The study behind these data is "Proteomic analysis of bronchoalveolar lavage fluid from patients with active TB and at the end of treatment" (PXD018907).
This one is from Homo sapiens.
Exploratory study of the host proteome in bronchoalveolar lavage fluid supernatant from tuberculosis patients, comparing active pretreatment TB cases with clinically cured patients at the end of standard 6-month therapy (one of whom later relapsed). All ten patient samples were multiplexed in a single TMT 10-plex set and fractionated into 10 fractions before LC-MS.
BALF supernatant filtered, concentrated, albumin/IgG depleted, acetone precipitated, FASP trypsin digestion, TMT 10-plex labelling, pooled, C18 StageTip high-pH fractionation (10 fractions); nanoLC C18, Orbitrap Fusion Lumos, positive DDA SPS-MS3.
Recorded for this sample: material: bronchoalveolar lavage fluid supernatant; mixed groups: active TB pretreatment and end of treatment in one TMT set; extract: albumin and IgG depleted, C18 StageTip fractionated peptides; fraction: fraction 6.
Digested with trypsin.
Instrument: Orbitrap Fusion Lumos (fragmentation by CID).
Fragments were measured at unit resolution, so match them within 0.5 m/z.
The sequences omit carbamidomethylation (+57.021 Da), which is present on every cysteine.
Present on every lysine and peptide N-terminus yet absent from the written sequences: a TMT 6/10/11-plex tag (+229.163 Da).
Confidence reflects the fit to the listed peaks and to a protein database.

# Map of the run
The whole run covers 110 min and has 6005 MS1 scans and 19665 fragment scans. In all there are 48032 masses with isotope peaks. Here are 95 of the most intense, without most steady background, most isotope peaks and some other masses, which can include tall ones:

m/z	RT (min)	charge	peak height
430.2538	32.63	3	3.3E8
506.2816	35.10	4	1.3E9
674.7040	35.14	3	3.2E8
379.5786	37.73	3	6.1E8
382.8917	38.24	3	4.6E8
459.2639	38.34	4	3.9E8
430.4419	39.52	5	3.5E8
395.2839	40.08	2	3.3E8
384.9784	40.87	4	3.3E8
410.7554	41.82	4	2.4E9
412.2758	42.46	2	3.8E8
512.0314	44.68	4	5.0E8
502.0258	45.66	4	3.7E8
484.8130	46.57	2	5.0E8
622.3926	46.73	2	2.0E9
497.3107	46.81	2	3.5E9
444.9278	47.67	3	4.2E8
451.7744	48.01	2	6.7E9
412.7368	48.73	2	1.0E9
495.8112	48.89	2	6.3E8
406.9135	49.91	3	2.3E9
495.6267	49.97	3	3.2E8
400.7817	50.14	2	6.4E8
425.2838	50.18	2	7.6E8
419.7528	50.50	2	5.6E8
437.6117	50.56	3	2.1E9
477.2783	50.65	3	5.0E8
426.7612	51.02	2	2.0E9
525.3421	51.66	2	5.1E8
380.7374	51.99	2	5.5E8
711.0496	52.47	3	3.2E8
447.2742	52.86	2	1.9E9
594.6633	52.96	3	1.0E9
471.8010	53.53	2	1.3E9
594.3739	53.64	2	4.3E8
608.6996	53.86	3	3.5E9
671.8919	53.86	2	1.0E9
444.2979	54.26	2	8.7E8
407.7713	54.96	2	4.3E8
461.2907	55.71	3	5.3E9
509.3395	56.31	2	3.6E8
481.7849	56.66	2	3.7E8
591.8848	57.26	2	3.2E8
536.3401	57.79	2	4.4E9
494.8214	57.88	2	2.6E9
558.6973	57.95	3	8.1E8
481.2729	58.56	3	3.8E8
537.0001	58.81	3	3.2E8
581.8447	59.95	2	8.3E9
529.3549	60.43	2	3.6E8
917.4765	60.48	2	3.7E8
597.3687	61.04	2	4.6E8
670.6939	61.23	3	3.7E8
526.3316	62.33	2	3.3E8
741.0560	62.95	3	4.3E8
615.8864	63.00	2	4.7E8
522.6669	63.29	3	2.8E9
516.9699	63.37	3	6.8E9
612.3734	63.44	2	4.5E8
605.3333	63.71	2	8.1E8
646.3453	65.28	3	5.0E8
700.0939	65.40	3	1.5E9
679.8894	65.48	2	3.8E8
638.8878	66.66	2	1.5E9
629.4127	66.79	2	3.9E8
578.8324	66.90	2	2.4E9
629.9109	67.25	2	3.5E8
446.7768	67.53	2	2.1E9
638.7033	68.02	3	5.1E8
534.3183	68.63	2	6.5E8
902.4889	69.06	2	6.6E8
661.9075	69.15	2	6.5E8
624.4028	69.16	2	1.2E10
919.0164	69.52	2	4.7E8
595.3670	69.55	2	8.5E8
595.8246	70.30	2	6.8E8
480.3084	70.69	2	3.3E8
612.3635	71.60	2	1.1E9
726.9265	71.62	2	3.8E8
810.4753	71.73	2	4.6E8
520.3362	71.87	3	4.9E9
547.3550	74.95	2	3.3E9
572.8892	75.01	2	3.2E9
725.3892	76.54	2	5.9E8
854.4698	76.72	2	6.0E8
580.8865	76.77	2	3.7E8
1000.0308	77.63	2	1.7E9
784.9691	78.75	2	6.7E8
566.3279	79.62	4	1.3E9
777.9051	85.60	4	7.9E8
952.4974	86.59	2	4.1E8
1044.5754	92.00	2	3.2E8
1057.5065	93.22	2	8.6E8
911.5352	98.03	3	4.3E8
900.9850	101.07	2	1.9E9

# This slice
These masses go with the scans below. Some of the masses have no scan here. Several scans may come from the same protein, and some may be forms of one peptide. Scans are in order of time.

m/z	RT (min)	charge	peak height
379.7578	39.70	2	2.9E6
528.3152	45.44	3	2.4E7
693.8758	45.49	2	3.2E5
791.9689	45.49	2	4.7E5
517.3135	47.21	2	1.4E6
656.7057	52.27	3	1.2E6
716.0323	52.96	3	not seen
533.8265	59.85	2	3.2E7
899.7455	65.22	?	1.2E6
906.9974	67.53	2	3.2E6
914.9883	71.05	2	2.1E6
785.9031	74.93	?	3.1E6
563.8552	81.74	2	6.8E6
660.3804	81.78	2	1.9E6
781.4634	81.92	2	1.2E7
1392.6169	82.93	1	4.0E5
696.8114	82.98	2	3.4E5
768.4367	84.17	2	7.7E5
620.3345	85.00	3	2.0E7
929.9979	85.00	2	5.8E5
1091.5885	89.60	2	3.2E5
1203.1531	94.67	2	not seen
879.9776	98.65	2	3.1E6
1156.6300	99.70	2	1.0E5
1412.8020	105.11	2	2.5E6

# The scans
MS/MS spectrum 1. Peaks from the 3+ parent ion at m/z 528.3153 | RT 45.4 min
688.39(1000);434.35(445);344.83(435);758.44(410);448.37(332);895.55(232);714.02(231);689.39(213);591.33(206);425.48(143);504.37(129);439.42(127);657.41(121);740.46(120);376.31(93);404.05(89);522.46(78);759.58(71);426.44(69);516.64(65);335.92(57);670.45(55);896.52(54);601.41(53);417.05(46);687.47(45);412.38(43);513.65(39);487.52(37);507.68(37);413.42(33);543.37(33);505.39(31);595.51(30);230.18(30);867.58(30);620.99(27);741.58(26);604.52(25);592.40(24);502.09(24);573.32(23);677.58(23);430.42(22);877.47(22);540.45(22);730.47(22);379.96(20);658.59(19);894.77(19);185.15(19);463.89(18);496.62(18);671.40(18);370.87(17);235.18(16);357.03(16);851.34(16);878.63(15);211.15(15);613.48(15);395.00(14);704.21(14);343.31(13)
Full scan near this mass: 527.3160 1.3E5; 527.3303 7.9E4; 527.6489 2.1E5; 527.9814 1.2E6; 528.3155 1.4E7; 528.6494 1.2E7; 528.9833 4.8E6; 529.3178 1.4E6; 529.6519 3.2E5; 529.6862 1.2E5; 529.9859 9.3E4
Suggested sequence: LSINTHPSQK
Est. probability: 90%
Annotated peaks:
y4²⁺	344.83
y1	376.31
b2	430.42
b6-H2O²⁺	439.42
b6²⁺	448.37
y2	504.37
y2+i	505.39
b8²⁺	540.45
b3	543.37
y3-H2O	573.32
y3	591.33
y3+i	592.40
b9²⁺	604.52
y9²⁺	620.99
b4	657.41
b4+i	658.59
y4-H2O	670.45
y4-H2O+i	671.40
y4	688.39
y4+i	689.39
b5-H2O	740.46
b5-H2O+i	741.58
b5	758.44
b5+i	759.58
b6-H2O	877.47
b6-H2O+i	878.63
b6	895.55
b6+i	896.52

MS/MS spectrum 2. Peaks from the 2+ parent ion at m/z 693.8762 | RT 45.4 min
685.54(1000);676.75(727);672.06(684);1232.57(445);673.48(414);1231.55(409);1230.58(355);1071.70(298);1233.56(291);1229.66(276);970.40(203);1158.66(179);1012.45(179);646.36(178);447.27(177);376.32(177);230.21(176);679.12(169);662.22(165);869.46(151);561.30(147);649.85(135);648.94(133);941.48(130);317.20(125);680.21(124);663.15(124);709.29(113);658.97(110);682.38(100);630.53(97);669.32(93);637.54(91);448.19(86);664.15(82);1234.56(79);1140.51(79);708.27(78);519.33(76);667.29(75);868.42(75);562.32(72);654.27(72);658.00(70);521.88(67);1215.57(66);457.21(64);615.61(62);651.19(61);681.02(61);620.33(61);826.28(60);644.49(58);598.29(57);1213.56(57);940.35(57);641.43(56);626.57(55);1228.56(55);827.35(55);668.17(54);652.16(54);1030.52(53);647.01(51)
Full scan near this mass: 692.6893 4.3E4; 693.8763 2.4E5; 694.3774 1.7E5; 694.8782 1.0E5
Suggested sequence: STTCFNAK
Est. probability: 85%
From: Vitamin D-binding protein (GC, P02774)
Annotated peaks:
b1	317.20
y1	376.32
y2	447.27
b3	519.33
y3	561.30
y3+i	562.32
y4	708.27
b5	826.28
y5	868.42
b6	940.35

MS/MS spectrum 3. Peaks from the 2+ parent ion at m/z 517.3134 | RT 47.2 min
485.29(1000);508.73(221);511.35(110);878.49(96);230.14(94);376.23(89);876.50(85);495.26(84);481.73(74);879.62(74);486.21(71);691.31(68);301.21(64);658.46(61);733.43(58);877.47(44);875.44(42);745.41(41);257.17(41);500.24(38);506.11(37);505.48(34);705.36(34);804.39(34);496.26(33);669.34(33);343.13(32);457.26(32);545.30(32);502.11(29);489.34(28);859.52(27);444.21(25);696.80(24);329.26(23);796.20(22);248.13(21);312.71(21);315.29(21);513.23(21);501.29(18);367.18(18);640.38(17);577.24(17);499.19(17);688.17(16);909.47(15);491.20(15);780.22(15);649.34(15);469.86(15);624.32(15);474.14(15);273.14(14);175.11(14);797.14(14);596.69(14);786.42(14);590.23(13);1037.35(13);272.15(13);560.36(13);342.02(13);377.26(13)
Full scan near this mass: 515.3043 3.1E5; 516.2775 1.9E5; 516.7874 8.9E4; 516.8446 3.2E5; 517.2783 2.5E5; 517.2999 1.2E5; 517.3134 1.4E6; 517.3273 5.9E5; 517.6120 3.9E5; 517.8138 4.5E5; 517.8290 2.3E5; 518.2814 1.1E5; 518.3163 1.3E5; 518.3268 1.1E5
Suggested sequence: LTTLSNR
Est. probability: 99%
From: Vitamin D-binding protein (GC, P02774)
Annotated peaks:
a1	315.29
b1	343.13
y3	376.23
y3+i	377.26
b2	444.21
y4	489.34
b3	545.30
b4	658.46
y6	691.31
b5	745.41
b6	859.52

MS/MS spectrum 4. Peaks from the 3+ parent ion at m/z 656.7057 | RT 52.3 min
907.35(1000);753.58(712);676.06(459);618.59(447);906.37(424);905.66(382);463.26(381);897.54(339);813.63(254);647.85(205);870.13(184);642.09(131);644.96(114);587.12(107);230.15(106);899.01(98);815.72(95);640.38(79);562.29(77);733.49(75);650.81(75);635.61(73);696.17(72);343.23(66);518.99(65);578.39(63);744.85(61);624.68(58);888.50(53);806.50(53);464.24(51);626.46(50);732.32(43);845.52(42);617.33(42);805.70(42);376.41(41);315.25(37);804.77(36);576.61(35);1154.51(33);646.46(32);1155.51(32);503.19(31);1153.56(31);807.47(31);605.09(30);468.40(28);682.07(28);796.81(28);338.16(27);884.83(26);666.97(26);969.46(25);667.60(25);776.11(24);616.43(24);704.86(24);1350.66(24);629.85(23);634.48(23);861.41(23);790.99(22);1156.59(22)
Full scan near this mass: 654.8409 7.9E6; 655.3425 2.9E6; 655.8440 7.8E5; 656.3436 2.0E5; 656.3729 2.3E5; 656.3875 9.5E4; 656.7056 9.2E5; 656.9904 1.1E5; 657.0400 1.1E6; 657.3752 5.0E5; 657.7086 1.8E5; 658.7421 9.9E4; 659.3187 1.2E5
Suggested sequence: LCDNLSTKN[Deamidated]SK
Est. probability: 99%
From: Vitamin D-binding protein (GC, P02774)
Annotated peaks:
a1	315.25
b1	343.23
y1	376.41
y2	463.26
y2+i	464.24
y4²⁺	468.40
b2	503.19
y5²⁺	518.99
y6²⁺	562.29
y3	578.39
y7²⁺ or b3	618.59
y8²⁺	676.06
b4	732.32
y9²⁺	733.49
b9²⁺	753.58
b10²⁺	796.81
y10²⁺	813.63
b5	845.52
y8	1350.66

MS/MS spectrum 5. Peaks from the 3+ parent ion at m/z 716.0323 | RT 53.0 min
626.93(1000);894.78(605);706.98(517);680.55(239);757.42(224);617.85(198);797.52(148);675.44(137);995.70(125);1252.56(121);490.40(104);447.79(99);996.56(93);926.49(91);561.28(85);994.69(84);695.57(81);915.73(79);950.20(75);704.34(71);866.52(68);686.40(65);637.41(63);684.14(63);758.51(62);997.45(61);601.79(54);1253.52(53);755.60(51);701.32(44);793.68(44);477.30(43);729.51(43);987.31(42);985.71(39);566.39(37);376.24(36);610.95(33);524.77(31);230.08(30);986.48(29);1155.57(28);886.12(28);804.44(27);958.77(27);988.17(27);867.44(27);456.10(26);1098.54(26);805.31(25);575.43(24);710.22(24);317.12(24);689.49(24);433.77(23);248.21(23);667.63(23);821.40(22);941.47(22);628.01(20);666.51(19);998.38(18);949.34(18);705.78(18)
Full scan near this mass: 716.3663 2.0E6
Suggested sequence: SPFPVHPGTAECCTK
Est. probability: 99%
From: Vitamin D-binding protein (GC, P02774)
Annotated peaks:
b1	317.12
y1	376.24
b6²⁺	447.79
y2	477.30
b8²⁺	524.77
b3	561.28
b9²⁺	575.43
y9-H2O²⁺	617.85
y9²⁺	626.93
y3	637.41
b11²⁺	675.44
y10²⁺	695.57
b12²⁺	755.60
b5	757.42
b5+i	758.51
y12²⁺	793.68
y4	797.52
b14²⁺	886.12
b6	894.78
y14²⁺	915.73
y5	926.49
y7	1098.54
y8	1155.57
y9	1252.56
y9+i	1253.52

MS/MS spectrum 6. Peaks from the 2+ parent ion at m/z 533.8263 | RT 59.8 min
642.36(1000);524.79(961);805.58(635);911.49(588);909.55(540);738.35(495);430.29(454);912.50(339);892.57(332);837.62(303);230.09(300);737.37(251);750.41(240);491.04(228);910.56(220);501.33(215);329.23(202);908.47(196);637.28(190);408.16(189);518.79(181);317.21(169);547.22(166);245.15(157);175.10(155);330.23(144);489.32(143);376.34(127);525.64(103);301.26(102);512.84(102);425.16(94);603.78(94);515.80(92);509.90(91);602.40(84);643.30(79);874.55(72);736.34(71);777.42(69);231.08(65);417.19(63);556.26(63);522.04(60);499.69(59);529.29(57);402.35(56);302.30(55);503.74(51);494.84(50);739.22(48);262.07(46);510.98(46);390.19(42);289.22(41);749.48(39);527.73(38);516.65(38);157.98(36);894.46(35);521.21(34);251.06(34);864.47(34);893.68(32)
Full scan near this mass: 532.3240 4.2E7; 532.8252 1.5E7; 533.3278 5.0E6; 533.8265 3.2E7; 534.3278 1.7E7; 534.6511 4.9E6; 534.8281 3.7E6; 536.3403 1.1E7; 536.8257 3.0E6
Suggested sequence: SLVLYSR
Est. probability: 99%
From: Vitamin D-binding protein (GC, P02774)
Annotated peaks:
y1	175.10
y2-NH3	245.15
y2	262.07
a1	289.22
b1	317.21
a2	402.35
y3-NH3	408.16
y3	425.16
b2	430.29
a3	501.33
y4-NH3	521.21
parent-H2O²⁺	524.79
b3	529.29
y5	637.28
b4	642.36
b4+i	643.30
y6	750.41
b5	805.58
b6-H2O	874.55
b6	892.57
b6+i	893.68

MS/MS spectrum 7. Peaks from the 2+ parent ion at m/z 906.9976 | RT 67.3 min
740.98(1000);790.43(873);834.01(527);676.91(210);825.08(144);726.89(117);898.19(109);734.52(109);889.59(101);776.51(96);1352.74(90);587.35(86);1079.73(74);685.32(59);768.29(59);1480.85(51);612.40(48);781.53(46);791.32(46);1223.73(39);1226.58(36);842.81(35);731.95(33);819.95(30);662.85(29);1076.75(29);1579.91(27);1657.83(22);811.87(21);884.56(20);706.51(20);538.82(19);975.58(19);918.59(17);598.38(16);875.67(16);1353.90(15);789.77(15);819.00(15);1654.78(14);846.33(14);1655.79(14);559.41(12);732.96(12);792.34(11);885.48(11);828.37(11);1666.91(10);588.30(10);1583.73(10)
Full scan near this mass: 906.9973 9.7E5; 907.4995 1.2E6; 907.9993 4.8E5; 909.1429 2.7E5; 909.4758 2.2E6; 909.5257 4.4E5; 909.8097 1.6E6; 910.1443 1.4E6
Suggested sequence: KFPSGTFEQVSQ
Est. probability: 99%
From: Vitamin D-binding protein (GC, P02774)
Annotated peaks:
a1	559.41
b1	587.35
b1+i	588.30
b7²⁺	612.40
b8²⁺	676.91
a2	706.51
b2	734.52
b9²⁺	740.98
b10²⁺	790.43
b11-H2O²⁺	825.08
b11²⁺	834.01
parent-H2O²⁺	898.19
b4	918.59
b5	975.58
b6	1076.75
b7	1223.73
y11	1226.58
b8	1352.74
b8+i	1353.90
b9	1480.85
b10	1579.91
b11	1666.91

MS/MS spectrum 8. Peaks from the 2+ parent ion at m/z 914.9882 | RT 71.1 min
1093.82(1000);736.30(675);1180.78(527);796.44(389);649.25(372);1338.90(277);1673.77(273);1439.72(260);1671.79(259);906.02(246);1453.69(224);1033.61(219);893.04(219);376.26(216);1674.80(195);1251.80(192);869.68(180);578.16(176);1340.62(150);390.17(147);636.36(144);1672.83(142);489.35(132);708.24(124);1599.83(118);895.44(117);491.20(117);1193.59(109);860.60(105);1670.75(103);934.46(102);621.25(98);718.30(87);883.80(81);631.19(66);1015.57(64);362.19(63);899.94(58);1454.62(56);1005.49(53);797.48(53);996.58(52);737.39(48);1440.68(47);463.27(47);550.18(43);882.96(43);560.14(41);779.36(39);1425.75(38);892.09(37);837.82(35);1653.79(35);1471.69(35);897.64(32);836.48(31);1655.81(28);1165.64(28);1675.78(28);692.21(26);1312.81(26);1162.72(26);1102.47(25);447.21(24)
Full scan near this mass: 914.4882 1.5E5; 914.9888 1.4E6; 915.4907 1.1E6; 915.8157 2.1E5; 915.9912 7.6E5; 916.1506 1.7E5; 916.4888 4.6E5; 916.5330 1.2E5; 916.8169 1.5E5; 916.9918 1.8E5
Suggested sequence: CTSASPTVCFLK
Est. probability: 99%
From: Vitamin D-binding protein (GC, P02774)
Annotated peaks:
a1	362.19
y1	376.26
b1	390.17
a2	463.27
y2	489.35
b2	491.20
a3	550.18
b3-H2O	560.14
b3	578.16
a4	621.25
b4-H2O	631.19
y3	636.36
b4	649.25
b5-H2O	718.30
b5	736.30
b5+i	737.39
y4-NH3	779.36
y4	796.44
y4+i	797.48
y5	895.44
parent-H2O²⁺	906.02
b7	934.46
y6	996.58
a8	1005.49
b8-H2O	1015.57
b8	1033.61
y7	1093.82
y8-H2O	1162.72
a9	1165.64
y8	1180.78
b9	1193.59
y9	1251.80
y10	1338.90
b10	1340.62
a11	1425.75
y11	1439.72
y11+i	1440.68
b11	1453.69
b11+i	1454.62

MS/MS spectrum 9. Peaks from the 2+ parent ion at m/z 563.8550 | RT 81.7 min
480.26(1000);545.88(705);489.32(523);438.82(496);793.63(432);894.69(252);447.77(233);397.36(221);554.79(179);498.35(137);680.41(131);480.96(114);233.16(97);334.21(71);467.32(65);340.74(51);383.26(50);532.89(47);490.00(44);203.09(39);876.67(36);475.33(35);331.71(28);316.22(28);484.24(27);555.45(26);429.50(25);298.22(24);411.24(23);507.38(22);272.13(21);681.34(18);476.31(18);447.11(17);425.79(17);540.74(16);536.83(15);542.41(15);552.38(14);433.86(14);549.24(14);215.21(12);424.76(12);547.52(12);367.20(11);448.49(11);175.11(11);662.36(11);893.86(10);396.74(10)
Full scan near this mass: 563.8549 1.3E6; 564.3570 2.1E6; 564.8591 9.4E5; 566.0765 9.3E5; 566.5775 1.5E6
Suggested sequence: HLSLLTTL
Est. probability: 99%
From: Vitamin D-binding protein (GC, P02774)
Annotated peaks:
y2	233.16
y3-H2O	316.22
y3	334.21
b5²⁺	397.36
b6²⁺	447.77
b2	480.26
b7²⁺	498.35
parent-H2O²⁺	554.79
b4	680.41
b4+i	681.34
b5	793.63
b6-H2O	876.67
b6	894.69

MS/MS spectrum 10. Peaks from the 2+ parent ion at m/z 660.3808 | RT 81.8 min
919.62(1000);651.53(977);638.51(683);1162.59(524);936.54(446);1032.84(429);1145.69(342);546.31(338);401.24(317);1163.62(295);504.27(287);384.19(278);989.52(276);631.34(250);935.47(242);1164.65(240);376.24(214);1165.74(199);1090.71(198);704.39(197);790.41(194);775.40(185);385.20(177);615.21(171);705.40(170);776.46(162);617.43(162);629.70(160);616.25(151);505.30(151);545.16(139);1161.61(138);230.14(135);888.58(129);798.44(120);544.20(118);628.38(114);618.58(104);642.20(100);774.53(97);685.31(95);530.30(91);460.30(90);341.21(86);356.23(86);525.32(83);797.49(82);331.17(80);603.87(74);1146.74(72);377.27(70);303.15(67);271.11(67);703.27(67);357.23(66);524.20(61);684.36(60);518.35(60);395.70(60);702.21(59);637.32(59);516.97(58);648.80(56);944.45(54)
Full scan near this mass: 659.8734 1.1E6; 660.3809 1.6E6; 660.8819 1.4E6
Suggested sequence: TTNIMEILR
Est. probability: 99%
From: Fibrinogen alpha chain (FGA, P02671)
Annotated peaks:
y2-NH3	271.11
a1	303.15
b1	331.17
y3	401.24
a3	518.35
y4	530.30
b3	546.31
parent-H2O²⁺	651.53
y6	774.53
b5	790.41
y7	888.58
b6	919.62
y8	989.52
b8	1145.69
b8+i	1146.74

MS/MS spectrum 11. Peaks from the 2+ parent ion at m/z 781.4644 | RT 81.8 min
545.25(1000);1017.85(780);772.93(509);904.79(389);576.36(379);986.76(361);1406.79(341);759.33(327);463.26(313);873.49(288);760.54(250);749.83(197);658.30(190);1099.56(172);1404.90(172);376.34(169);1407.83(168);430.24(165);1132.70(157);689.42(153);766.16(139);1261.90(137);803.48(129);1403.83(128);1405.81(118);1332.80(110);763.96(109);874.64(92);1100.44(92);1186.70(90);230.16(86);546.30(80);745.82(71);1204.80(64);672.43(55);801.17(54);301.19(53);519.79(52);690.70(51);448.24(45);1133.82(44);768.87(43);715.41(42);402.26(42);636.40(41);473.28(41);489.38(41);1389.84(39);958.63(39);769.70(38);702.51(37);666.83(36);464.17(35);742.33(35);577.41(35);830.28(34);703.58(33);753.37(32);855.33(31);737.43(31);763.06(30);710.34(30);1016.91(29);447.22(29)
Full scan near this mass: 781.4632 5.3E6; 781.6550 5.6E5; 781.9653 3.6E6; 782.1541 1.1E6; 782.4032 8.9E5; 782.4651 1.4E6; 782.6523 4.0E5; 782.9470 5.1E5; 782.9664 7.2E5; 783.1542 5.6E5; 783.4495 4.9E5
Suggested sequence: AEDITNILSK
Est. probability: 99%
From: Vitamin D-binding protein (GC, P02774)
Annotated peaks:
b1	301.19
y1	376.34
b2	430.24
y2	463.26
y2+i	464.17
b3	545.25
b3+i	546.30
y3	576.36
y3+i	577.41
b4	658.30
y4-NH3	672.43
y4	689.42
b5-NH3	742.33
b5	759.33
parent-H2O²⁺	772.93
y5	803.48
b6-H2O	855.33
b6	873.49
b6+i	874.64
y6	904.79
y7	1017.85
b8	1099.56
b8+i	1100.44
y8	1132.70
y8+i	1133.82
b9	1186.70
y9	1261.90

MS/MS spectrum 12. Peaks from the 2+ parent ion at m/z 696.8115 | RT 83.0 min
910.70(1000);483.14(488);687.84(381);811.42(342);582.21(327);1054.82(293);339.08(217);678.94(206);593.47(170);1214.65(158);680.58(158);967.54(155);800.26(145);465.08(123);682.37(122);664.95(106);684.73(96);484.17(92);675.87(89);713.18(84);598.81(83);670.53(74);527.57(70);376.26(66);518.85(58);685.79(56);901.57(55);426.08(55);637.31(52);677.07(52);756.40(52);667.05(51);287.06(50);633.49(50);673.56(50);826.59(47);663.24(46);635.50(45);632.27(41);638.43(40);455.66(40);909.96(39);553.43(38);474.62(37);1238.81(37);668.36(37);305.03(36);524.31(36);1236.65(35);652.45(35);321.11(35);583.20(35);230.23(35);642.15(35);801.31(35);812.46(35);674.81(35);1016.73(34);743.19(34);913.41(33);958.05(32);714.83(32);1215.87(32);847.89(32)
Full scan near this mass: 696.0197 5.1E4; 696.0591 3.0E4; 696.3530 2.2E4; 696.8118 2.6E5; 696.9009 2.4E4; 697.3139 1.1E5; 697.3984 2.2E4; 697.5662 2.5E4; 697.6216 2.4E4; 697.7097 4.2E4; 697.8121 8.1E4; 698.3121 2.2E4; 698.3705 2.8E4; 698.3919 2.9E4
Suggested sequence: SYLSMVGSCC
Est. probability: 99%
From: Vitamin D-binding protein (GC, P02774)
Annotated peaks:
y2-H2O	321.11
y2	339.08
y3	426.08
y4-H2O	465.08
y4	483.14
y4+i	484.17
y5	582.21
y5+i	583.20
b3	593.47
a4	652.45
b4	680.58
parent-H2O²⁺	687.84
y6	713.18
y7	800.26
y7+i	801.31
b5	811.42
b5+i	812.46
b6	910.70
y8	913.41
b7	967.54
b9	1214.65

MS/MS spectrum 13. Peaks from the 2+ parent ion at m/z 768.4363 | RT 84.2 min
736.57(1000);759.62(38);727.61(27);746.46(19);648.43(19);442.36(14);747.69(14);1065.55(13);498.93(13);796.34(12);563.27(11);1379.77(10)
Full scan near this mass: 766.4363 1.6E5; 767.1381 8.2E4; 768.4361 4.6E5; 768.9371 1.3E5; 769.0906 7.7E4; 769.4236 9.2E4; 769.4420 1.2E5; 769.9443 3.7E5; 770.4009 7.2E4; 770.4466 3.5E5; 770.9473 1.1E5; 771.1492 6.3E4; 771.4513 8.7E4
Suggested sequence: SLTTNIM[Oxidation]EILR
Est. probability: 55%
From: Fibrinogen alpha chain (FGA, P02671), if the peptide is right
Annotated peaks:
b5	746.46
parent-H2O²⁺	759.62

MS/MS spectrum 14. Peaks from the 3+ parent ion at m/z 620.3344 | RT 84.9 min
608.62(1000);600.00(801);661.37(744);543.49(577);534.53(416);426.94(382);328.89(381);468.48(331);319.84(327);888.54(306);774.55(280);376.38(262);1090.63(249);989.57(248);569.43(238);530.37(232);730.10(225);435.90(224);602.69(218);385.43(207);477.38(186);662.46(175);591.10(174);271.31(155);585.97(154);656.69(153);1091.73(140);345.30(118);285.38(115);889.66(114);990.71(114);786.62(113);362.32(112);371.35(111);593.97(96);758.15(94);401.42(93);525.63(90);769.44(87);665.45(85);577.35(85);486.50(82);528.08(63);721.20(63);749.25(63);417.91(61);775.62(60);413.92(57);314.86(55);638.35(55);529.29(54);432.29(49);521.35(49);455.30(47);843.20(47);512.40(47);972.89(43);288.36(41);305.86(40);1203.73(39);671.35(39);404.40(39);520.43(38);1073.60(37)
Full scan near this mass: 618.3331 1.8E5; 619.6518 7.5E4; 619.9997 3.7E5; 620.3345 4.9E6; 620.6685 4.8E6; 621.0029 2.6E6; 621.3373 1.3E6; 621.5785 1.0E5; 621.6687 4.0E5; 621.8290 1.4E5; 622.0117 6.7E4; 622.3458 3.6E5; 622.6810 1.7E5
Compared with scan 10, the neutral mass is about 539.23 Da heavier. Recurring here: scan 10's y3, y4, y6, y7 and y8.
Suggested sequence: DSHSLTTNIMEILR
Est. probability: 99%
From: Fibrinogen alpha chain (FGA, P02671)
Annotated peaks:
y2-NH3	271.31
b3²⁺	285.38
y2	288.36
b4²⁺	328.89
b1	345.30
b5²⁺	385.43
y3	401.42
a2	404.40
b2	432.29
b6²⁺ or y7-H2O²⁺	435.90
b7-H2O²⁺	477.38
b7²⁺ or y8-H2O²⁺	486.50
y4-H2O	512.40
y4	530.37
b8-H2O²⁺	534.53
b8²⁺	543.49
b3	569.43
b9-H2O²⁺	591.10
b9²⁺	600.00
y10²⁺	602.69
b4-H2O	638.35
y5	661.37
y5+i	662.46
b10²⁺	665.45
b11²⁺	730.10
y13²⁺	758.15
b5	769.44
y6	774.55
y6+i	775.62
b12²⁺	786.62
b13²⁺	843.20
y7	888.54
y7+i	889.66
y8	989.57
y8+i	990.71
y9-NH3	1073.60
y9	1090.63
y9+i	1091.73
y10	1203.73

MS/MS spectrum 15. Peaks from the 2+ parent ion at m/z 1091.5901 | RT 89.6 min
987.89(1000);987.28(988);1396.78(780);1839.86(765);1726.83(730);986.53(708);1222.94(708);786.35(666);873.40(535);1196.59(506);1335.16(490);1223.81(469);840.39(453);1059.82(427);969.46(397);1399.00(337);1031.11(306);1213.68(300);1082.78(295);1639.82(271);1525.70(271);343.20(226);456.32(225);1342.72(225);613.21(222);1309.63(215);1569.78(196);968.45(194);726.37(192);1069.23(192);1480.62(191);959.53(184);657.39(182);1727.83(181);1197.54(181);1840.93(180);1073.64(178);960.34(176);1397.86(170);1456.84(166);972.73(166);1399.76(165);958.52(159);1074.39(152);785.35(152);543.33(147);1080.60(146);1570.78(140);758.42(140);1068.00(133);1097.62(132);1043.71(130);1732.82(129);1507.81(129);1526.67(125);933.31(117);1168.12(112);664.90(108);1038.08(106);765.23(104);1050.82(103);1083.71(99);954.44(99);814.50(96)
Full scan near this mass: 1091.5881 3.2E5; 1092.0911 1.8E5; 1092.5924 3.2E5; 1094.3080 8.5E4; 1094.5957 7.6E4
Suggested sequence: ILSNESLVQENLYFQR
Est. probability: 99%
From: Protein-arginine deiminase type-2 (PADI2, Q9Y2J8)
Annotated peaks:
b1	343.20
b2	456.32
b3	543.33
y4	613.21
b4	657.39
y5	726.37
a5	758.42
b5	786.35
y6	840.39
b6	873.40
a7	958.52
b7-H2O	968.45
y7	969.46
b7	986.53
parent-H2O²⁺	1082.78
y8	1097.62
y9	1196.59
y9+i	1197.54
b9	1213.68
y10	1309.63
b10	1342.72
y11	1396.78
y11+i	1397.86
b11	1456.84
y12-H2O	1507.81
y12	1525.70
y12+i	1526.67
b12	1569.78
b12+i	1570.78
y13	1639.82
y14	1726.83
y14+i	1727.83
b13	1732.82
y15	1839.86
y15+i	1840.93

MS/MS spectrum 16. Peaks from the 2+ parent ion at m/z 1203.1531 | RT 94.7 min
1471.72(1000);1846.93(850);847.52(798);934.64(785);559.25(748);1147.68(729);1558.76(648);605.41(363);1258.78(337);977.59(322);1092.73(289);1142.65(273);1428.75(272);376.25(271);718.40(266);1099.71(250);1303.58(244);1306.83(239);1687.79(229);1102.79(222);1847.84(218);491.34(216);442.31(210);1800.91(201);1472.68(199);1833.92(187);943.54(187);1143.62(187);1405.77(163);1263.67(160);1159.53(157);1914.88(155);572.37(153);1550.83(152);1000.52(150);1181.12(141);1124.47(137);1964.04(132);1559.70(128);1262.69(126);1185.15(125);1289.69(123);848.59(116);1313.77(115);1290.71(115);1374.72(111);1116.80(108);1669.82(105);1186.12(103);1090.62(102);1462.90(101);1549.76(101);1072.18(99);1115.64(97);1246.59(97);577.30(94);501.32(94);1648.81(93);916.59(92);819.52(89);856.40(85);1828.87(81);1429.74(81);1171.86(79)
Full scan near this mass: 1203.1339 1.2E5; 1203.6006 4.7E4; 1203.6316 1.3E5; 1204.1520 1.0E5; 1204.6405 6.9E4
Suggested sequence: LTDPTGWVTIDENTGSIK
Est. probability: 90%
From: Desmocollin-2 (DSC2, Q02487)
Annotated peaks:
y1	376.25
b3	559.25
y7	977.59
b7	1000.52
y8	1092.73
b8	1099.71
y10-NH3	1289.69
y10-NH3+i	1290.71
y10	1306.83
b10	1313.77
y11	1405.77
b11	1428.75
b11+i	1429.74
y13	1648.81
y15	1846.93
y15+i	1847.84

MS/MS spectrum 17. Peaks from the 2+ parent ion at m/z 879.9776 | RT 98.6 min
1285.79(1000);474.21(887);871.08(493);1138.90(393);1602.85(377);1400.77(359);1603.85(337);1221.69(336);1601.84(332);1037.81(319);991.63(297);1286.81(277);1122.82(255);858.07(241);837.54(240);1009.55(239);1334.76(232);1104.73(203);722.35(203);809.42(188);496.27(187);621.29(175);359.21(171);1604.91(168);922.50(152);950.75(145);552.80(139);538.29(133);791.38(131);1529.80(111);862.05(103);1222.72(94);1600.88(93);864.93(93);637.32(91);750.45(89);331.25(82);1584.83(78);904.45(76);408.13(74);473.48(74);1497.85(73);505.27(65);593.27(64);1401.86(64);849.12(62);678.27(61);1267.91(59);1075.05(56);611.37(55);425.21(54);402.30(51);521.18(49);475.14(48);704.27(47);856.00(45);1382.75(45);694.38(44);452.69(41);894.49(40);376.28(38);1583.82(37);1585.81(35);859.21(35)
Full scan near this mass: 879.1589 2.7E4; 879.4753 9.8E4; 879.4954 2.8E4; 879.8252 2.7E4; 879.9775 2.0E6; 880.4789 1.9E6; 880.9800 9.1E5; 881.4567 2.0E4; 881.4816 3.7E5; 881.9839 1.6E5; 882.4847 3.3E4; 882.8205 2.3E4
Compared with scan 6, this peptide measures about 692.30 Da heavier. Recurring here: scan 6's y3, y5 and y6. Moved by the same mass: scan 6's b1 to 1009.55 (b7 here), b3 to 1221.69 (b9 here), b4 to 1334.76 (b10 here), b5 to 1497.85 (b11 here), b6 to 1584.83 (b12 here).
Suggested sequence: EDFTSLSLVLYSR
Est. probability: 99%
From: Vitamin D-binding protein (GC, P02774)
Annotated peaks:
a1	331.25
b1	359.21
y3-NH3	408.13
y3	425.21
b2	474.21
b2+i	475.14
y4	538.29
a3	593.27
b3	621.29
y5	637.32
a4	694.38
b4-H2O	704.27
b4	722.35
y6	750.45
b5-H2O	791.38
b5	809.42
y7	837.54
parent-H2O²⁺	871.08
a6	894.49
b6-H2O	904.45
b6	922.50
y8	950.75
b7-H2O	991.63
b7	1009.55
y9	1037.81
b8-H2O	1104.73
y10	1138.90
b9	1221.69
b9+i	1222.72
y11	1285.79
y11+i	1286.81
b10	1334.76
y12-H2O	1382.75
y12	1400.77
y12+i	1401.86
b11	1497.85
b12	1584.83
b12+i	1585.81

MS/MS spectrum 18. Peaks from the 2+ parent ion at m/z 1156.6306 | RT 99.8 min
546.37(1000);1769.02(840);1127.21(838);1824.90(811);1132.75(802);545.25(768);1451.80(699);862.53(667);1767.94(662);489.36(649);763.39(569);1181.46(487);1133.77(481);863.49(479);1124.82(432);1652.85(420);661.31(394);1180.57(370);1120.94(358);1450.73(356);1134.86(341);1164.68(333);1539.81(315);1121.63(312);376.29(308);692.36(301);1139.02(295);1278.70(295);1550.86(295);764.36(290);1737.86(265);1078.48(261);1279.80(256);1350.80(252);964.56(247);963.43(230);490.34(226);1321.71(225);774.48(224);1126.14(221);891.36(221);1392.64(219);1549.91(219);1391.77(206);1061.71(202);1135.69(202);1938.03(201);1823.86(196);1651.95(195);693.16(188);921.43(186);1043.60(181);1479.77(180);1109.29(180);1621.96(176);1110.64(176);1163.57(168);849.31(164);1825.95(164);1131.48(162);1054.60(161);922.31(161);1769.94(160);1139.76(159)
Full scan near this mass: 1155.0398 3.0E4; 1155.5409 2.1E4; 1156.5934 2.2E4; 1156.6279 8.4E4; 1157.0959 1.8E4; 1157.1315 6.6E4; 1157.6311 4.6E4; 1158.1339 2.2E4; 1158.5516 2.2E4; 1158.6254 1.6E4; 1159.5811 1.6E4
Suggested sequence: ISDFAVTADGNAFIGDIK
Est. probability: 99%
From: Inter-alpha-trypsin inhibitor heavy chain H1 (ITIH1, P19827)
Annotated peaks:
y1	376.29
y2	489.36
y2+i	490.34
b3	545.25
y4	661.31
b4	692.36
b5	763.39
b5+i	764.36
y5	774.48
b6	862.53
y6	921.43
b7	963.43
b9-H2O	1131.48
y9	1163.57
y10	1278.70
y10+i	1279.80
b12	1391.77
b12+i	1392.64
y12	1450.73
y13	1549.91
b14	1651.95
y15	1767.94
y15+i	1769.02
b16	1823.86

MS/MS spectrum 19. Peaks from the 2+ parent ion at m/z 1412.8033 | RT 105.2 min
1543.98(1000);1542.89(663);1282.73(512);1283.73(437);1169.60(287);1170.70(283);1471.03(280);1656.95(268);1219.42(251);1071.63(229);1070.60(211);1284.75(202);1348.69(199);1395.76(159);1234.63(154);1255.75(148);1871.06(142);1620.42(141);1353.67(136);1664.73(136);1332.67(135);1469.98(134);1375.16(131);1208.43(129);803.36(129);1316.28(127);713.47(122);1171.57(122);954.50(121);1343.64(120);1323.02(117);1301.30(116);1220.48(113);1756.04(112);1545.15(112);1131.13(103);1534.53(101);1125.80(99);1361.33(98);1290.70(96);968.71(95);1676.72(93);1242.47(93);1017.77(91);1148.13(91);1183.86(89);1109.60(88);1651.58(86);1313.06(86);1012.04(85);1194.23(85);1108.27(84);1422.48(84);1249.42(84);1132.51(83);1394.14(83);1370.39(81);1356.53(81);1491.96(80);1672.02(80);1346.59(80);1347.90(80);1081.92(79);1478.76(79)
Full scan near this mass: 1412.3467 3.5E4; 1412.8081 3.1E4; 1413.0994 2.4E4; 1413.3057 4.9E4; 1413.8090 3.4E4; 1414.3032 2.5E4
Suggested sequence: VPTADLEDVLPLAEDITNILSK
Est. probability: 90%
From: Vitamin D-binding protein (GC, P02774)
Annotated peaks:
b5	713.47
y5	803.36
y7	1017.77
b8	1070.60
b9	1169.60
b10	1282.73
b10+i	1283.73
y10	1332.67
y12	1542.89

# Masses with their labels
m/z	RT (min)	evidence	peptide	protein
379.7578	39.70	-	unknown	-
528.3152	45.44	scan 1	LSINTHPSQK	-
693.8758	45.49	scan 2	STTCFNAK	GC
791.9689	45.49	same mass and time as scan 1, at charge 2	LSINTHPSQK	-
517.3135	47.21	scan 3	LTTLSNR	GC
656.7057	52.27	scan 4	LCDNLSTKN[Deamidated]SK	GC
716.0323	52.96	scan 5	SPFPVHPGTAECCTK	GC
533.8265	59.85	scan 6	SLVLYSR	GC
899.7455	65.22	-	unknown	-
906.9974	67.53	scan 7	KFPSGTFEQVSQ	GC
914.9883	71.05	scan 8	CTSASPTVCFLK	GC
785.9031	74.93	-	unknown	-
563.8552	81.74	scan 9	HLSLLTTL	GC
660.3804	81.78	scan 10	TTNIMEILR	FGA
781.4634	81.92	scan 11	AEDITNILSK	GC
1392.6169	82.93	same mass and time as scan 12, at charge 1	SYLSMVGSCC	GC
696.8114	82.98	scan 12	SYLSMVGSCC	GC
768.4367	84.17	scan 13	SLTTNIM[Oxidation]EILR (uncertain)	FGA, if the peptide is right
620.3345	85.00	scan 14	DSHSLTTNIMEILR	FGA
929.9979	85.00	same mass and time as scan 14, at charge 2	DSHSLTTNIMEILR	FGA
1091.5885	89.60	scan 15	ILSNESLVQENLYFQR	PADI2
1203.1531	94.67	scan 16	LTDPTGWVTIDENTGSIK	DSC2
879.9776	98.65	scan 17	EDFTSLSLVLYSR	GC
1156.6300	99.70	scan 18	ISDFAVTADGNAFIGDIK	ITIH1
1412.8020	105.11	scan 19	VPTADLEDVLPLAEDITNILSK	GC

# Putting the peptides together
- Scans 2, 3, 4, 5, 6, 7, 8, 9, 11, 12, 17 and 19: 12 peptides of Vitamin D-binding protein (GC, P02774). These scans cover residues 38-62, 100-114, 181-201, 208-218, 243-264, 285-295 and 381-388 of its 474 residues.
- Scans 10 and 14: 2 peptides of Fibrinogen alpha chain (FGA, P02671). These scans cover residues 101-114 of its 866 residues. Scan 13 may belong here too.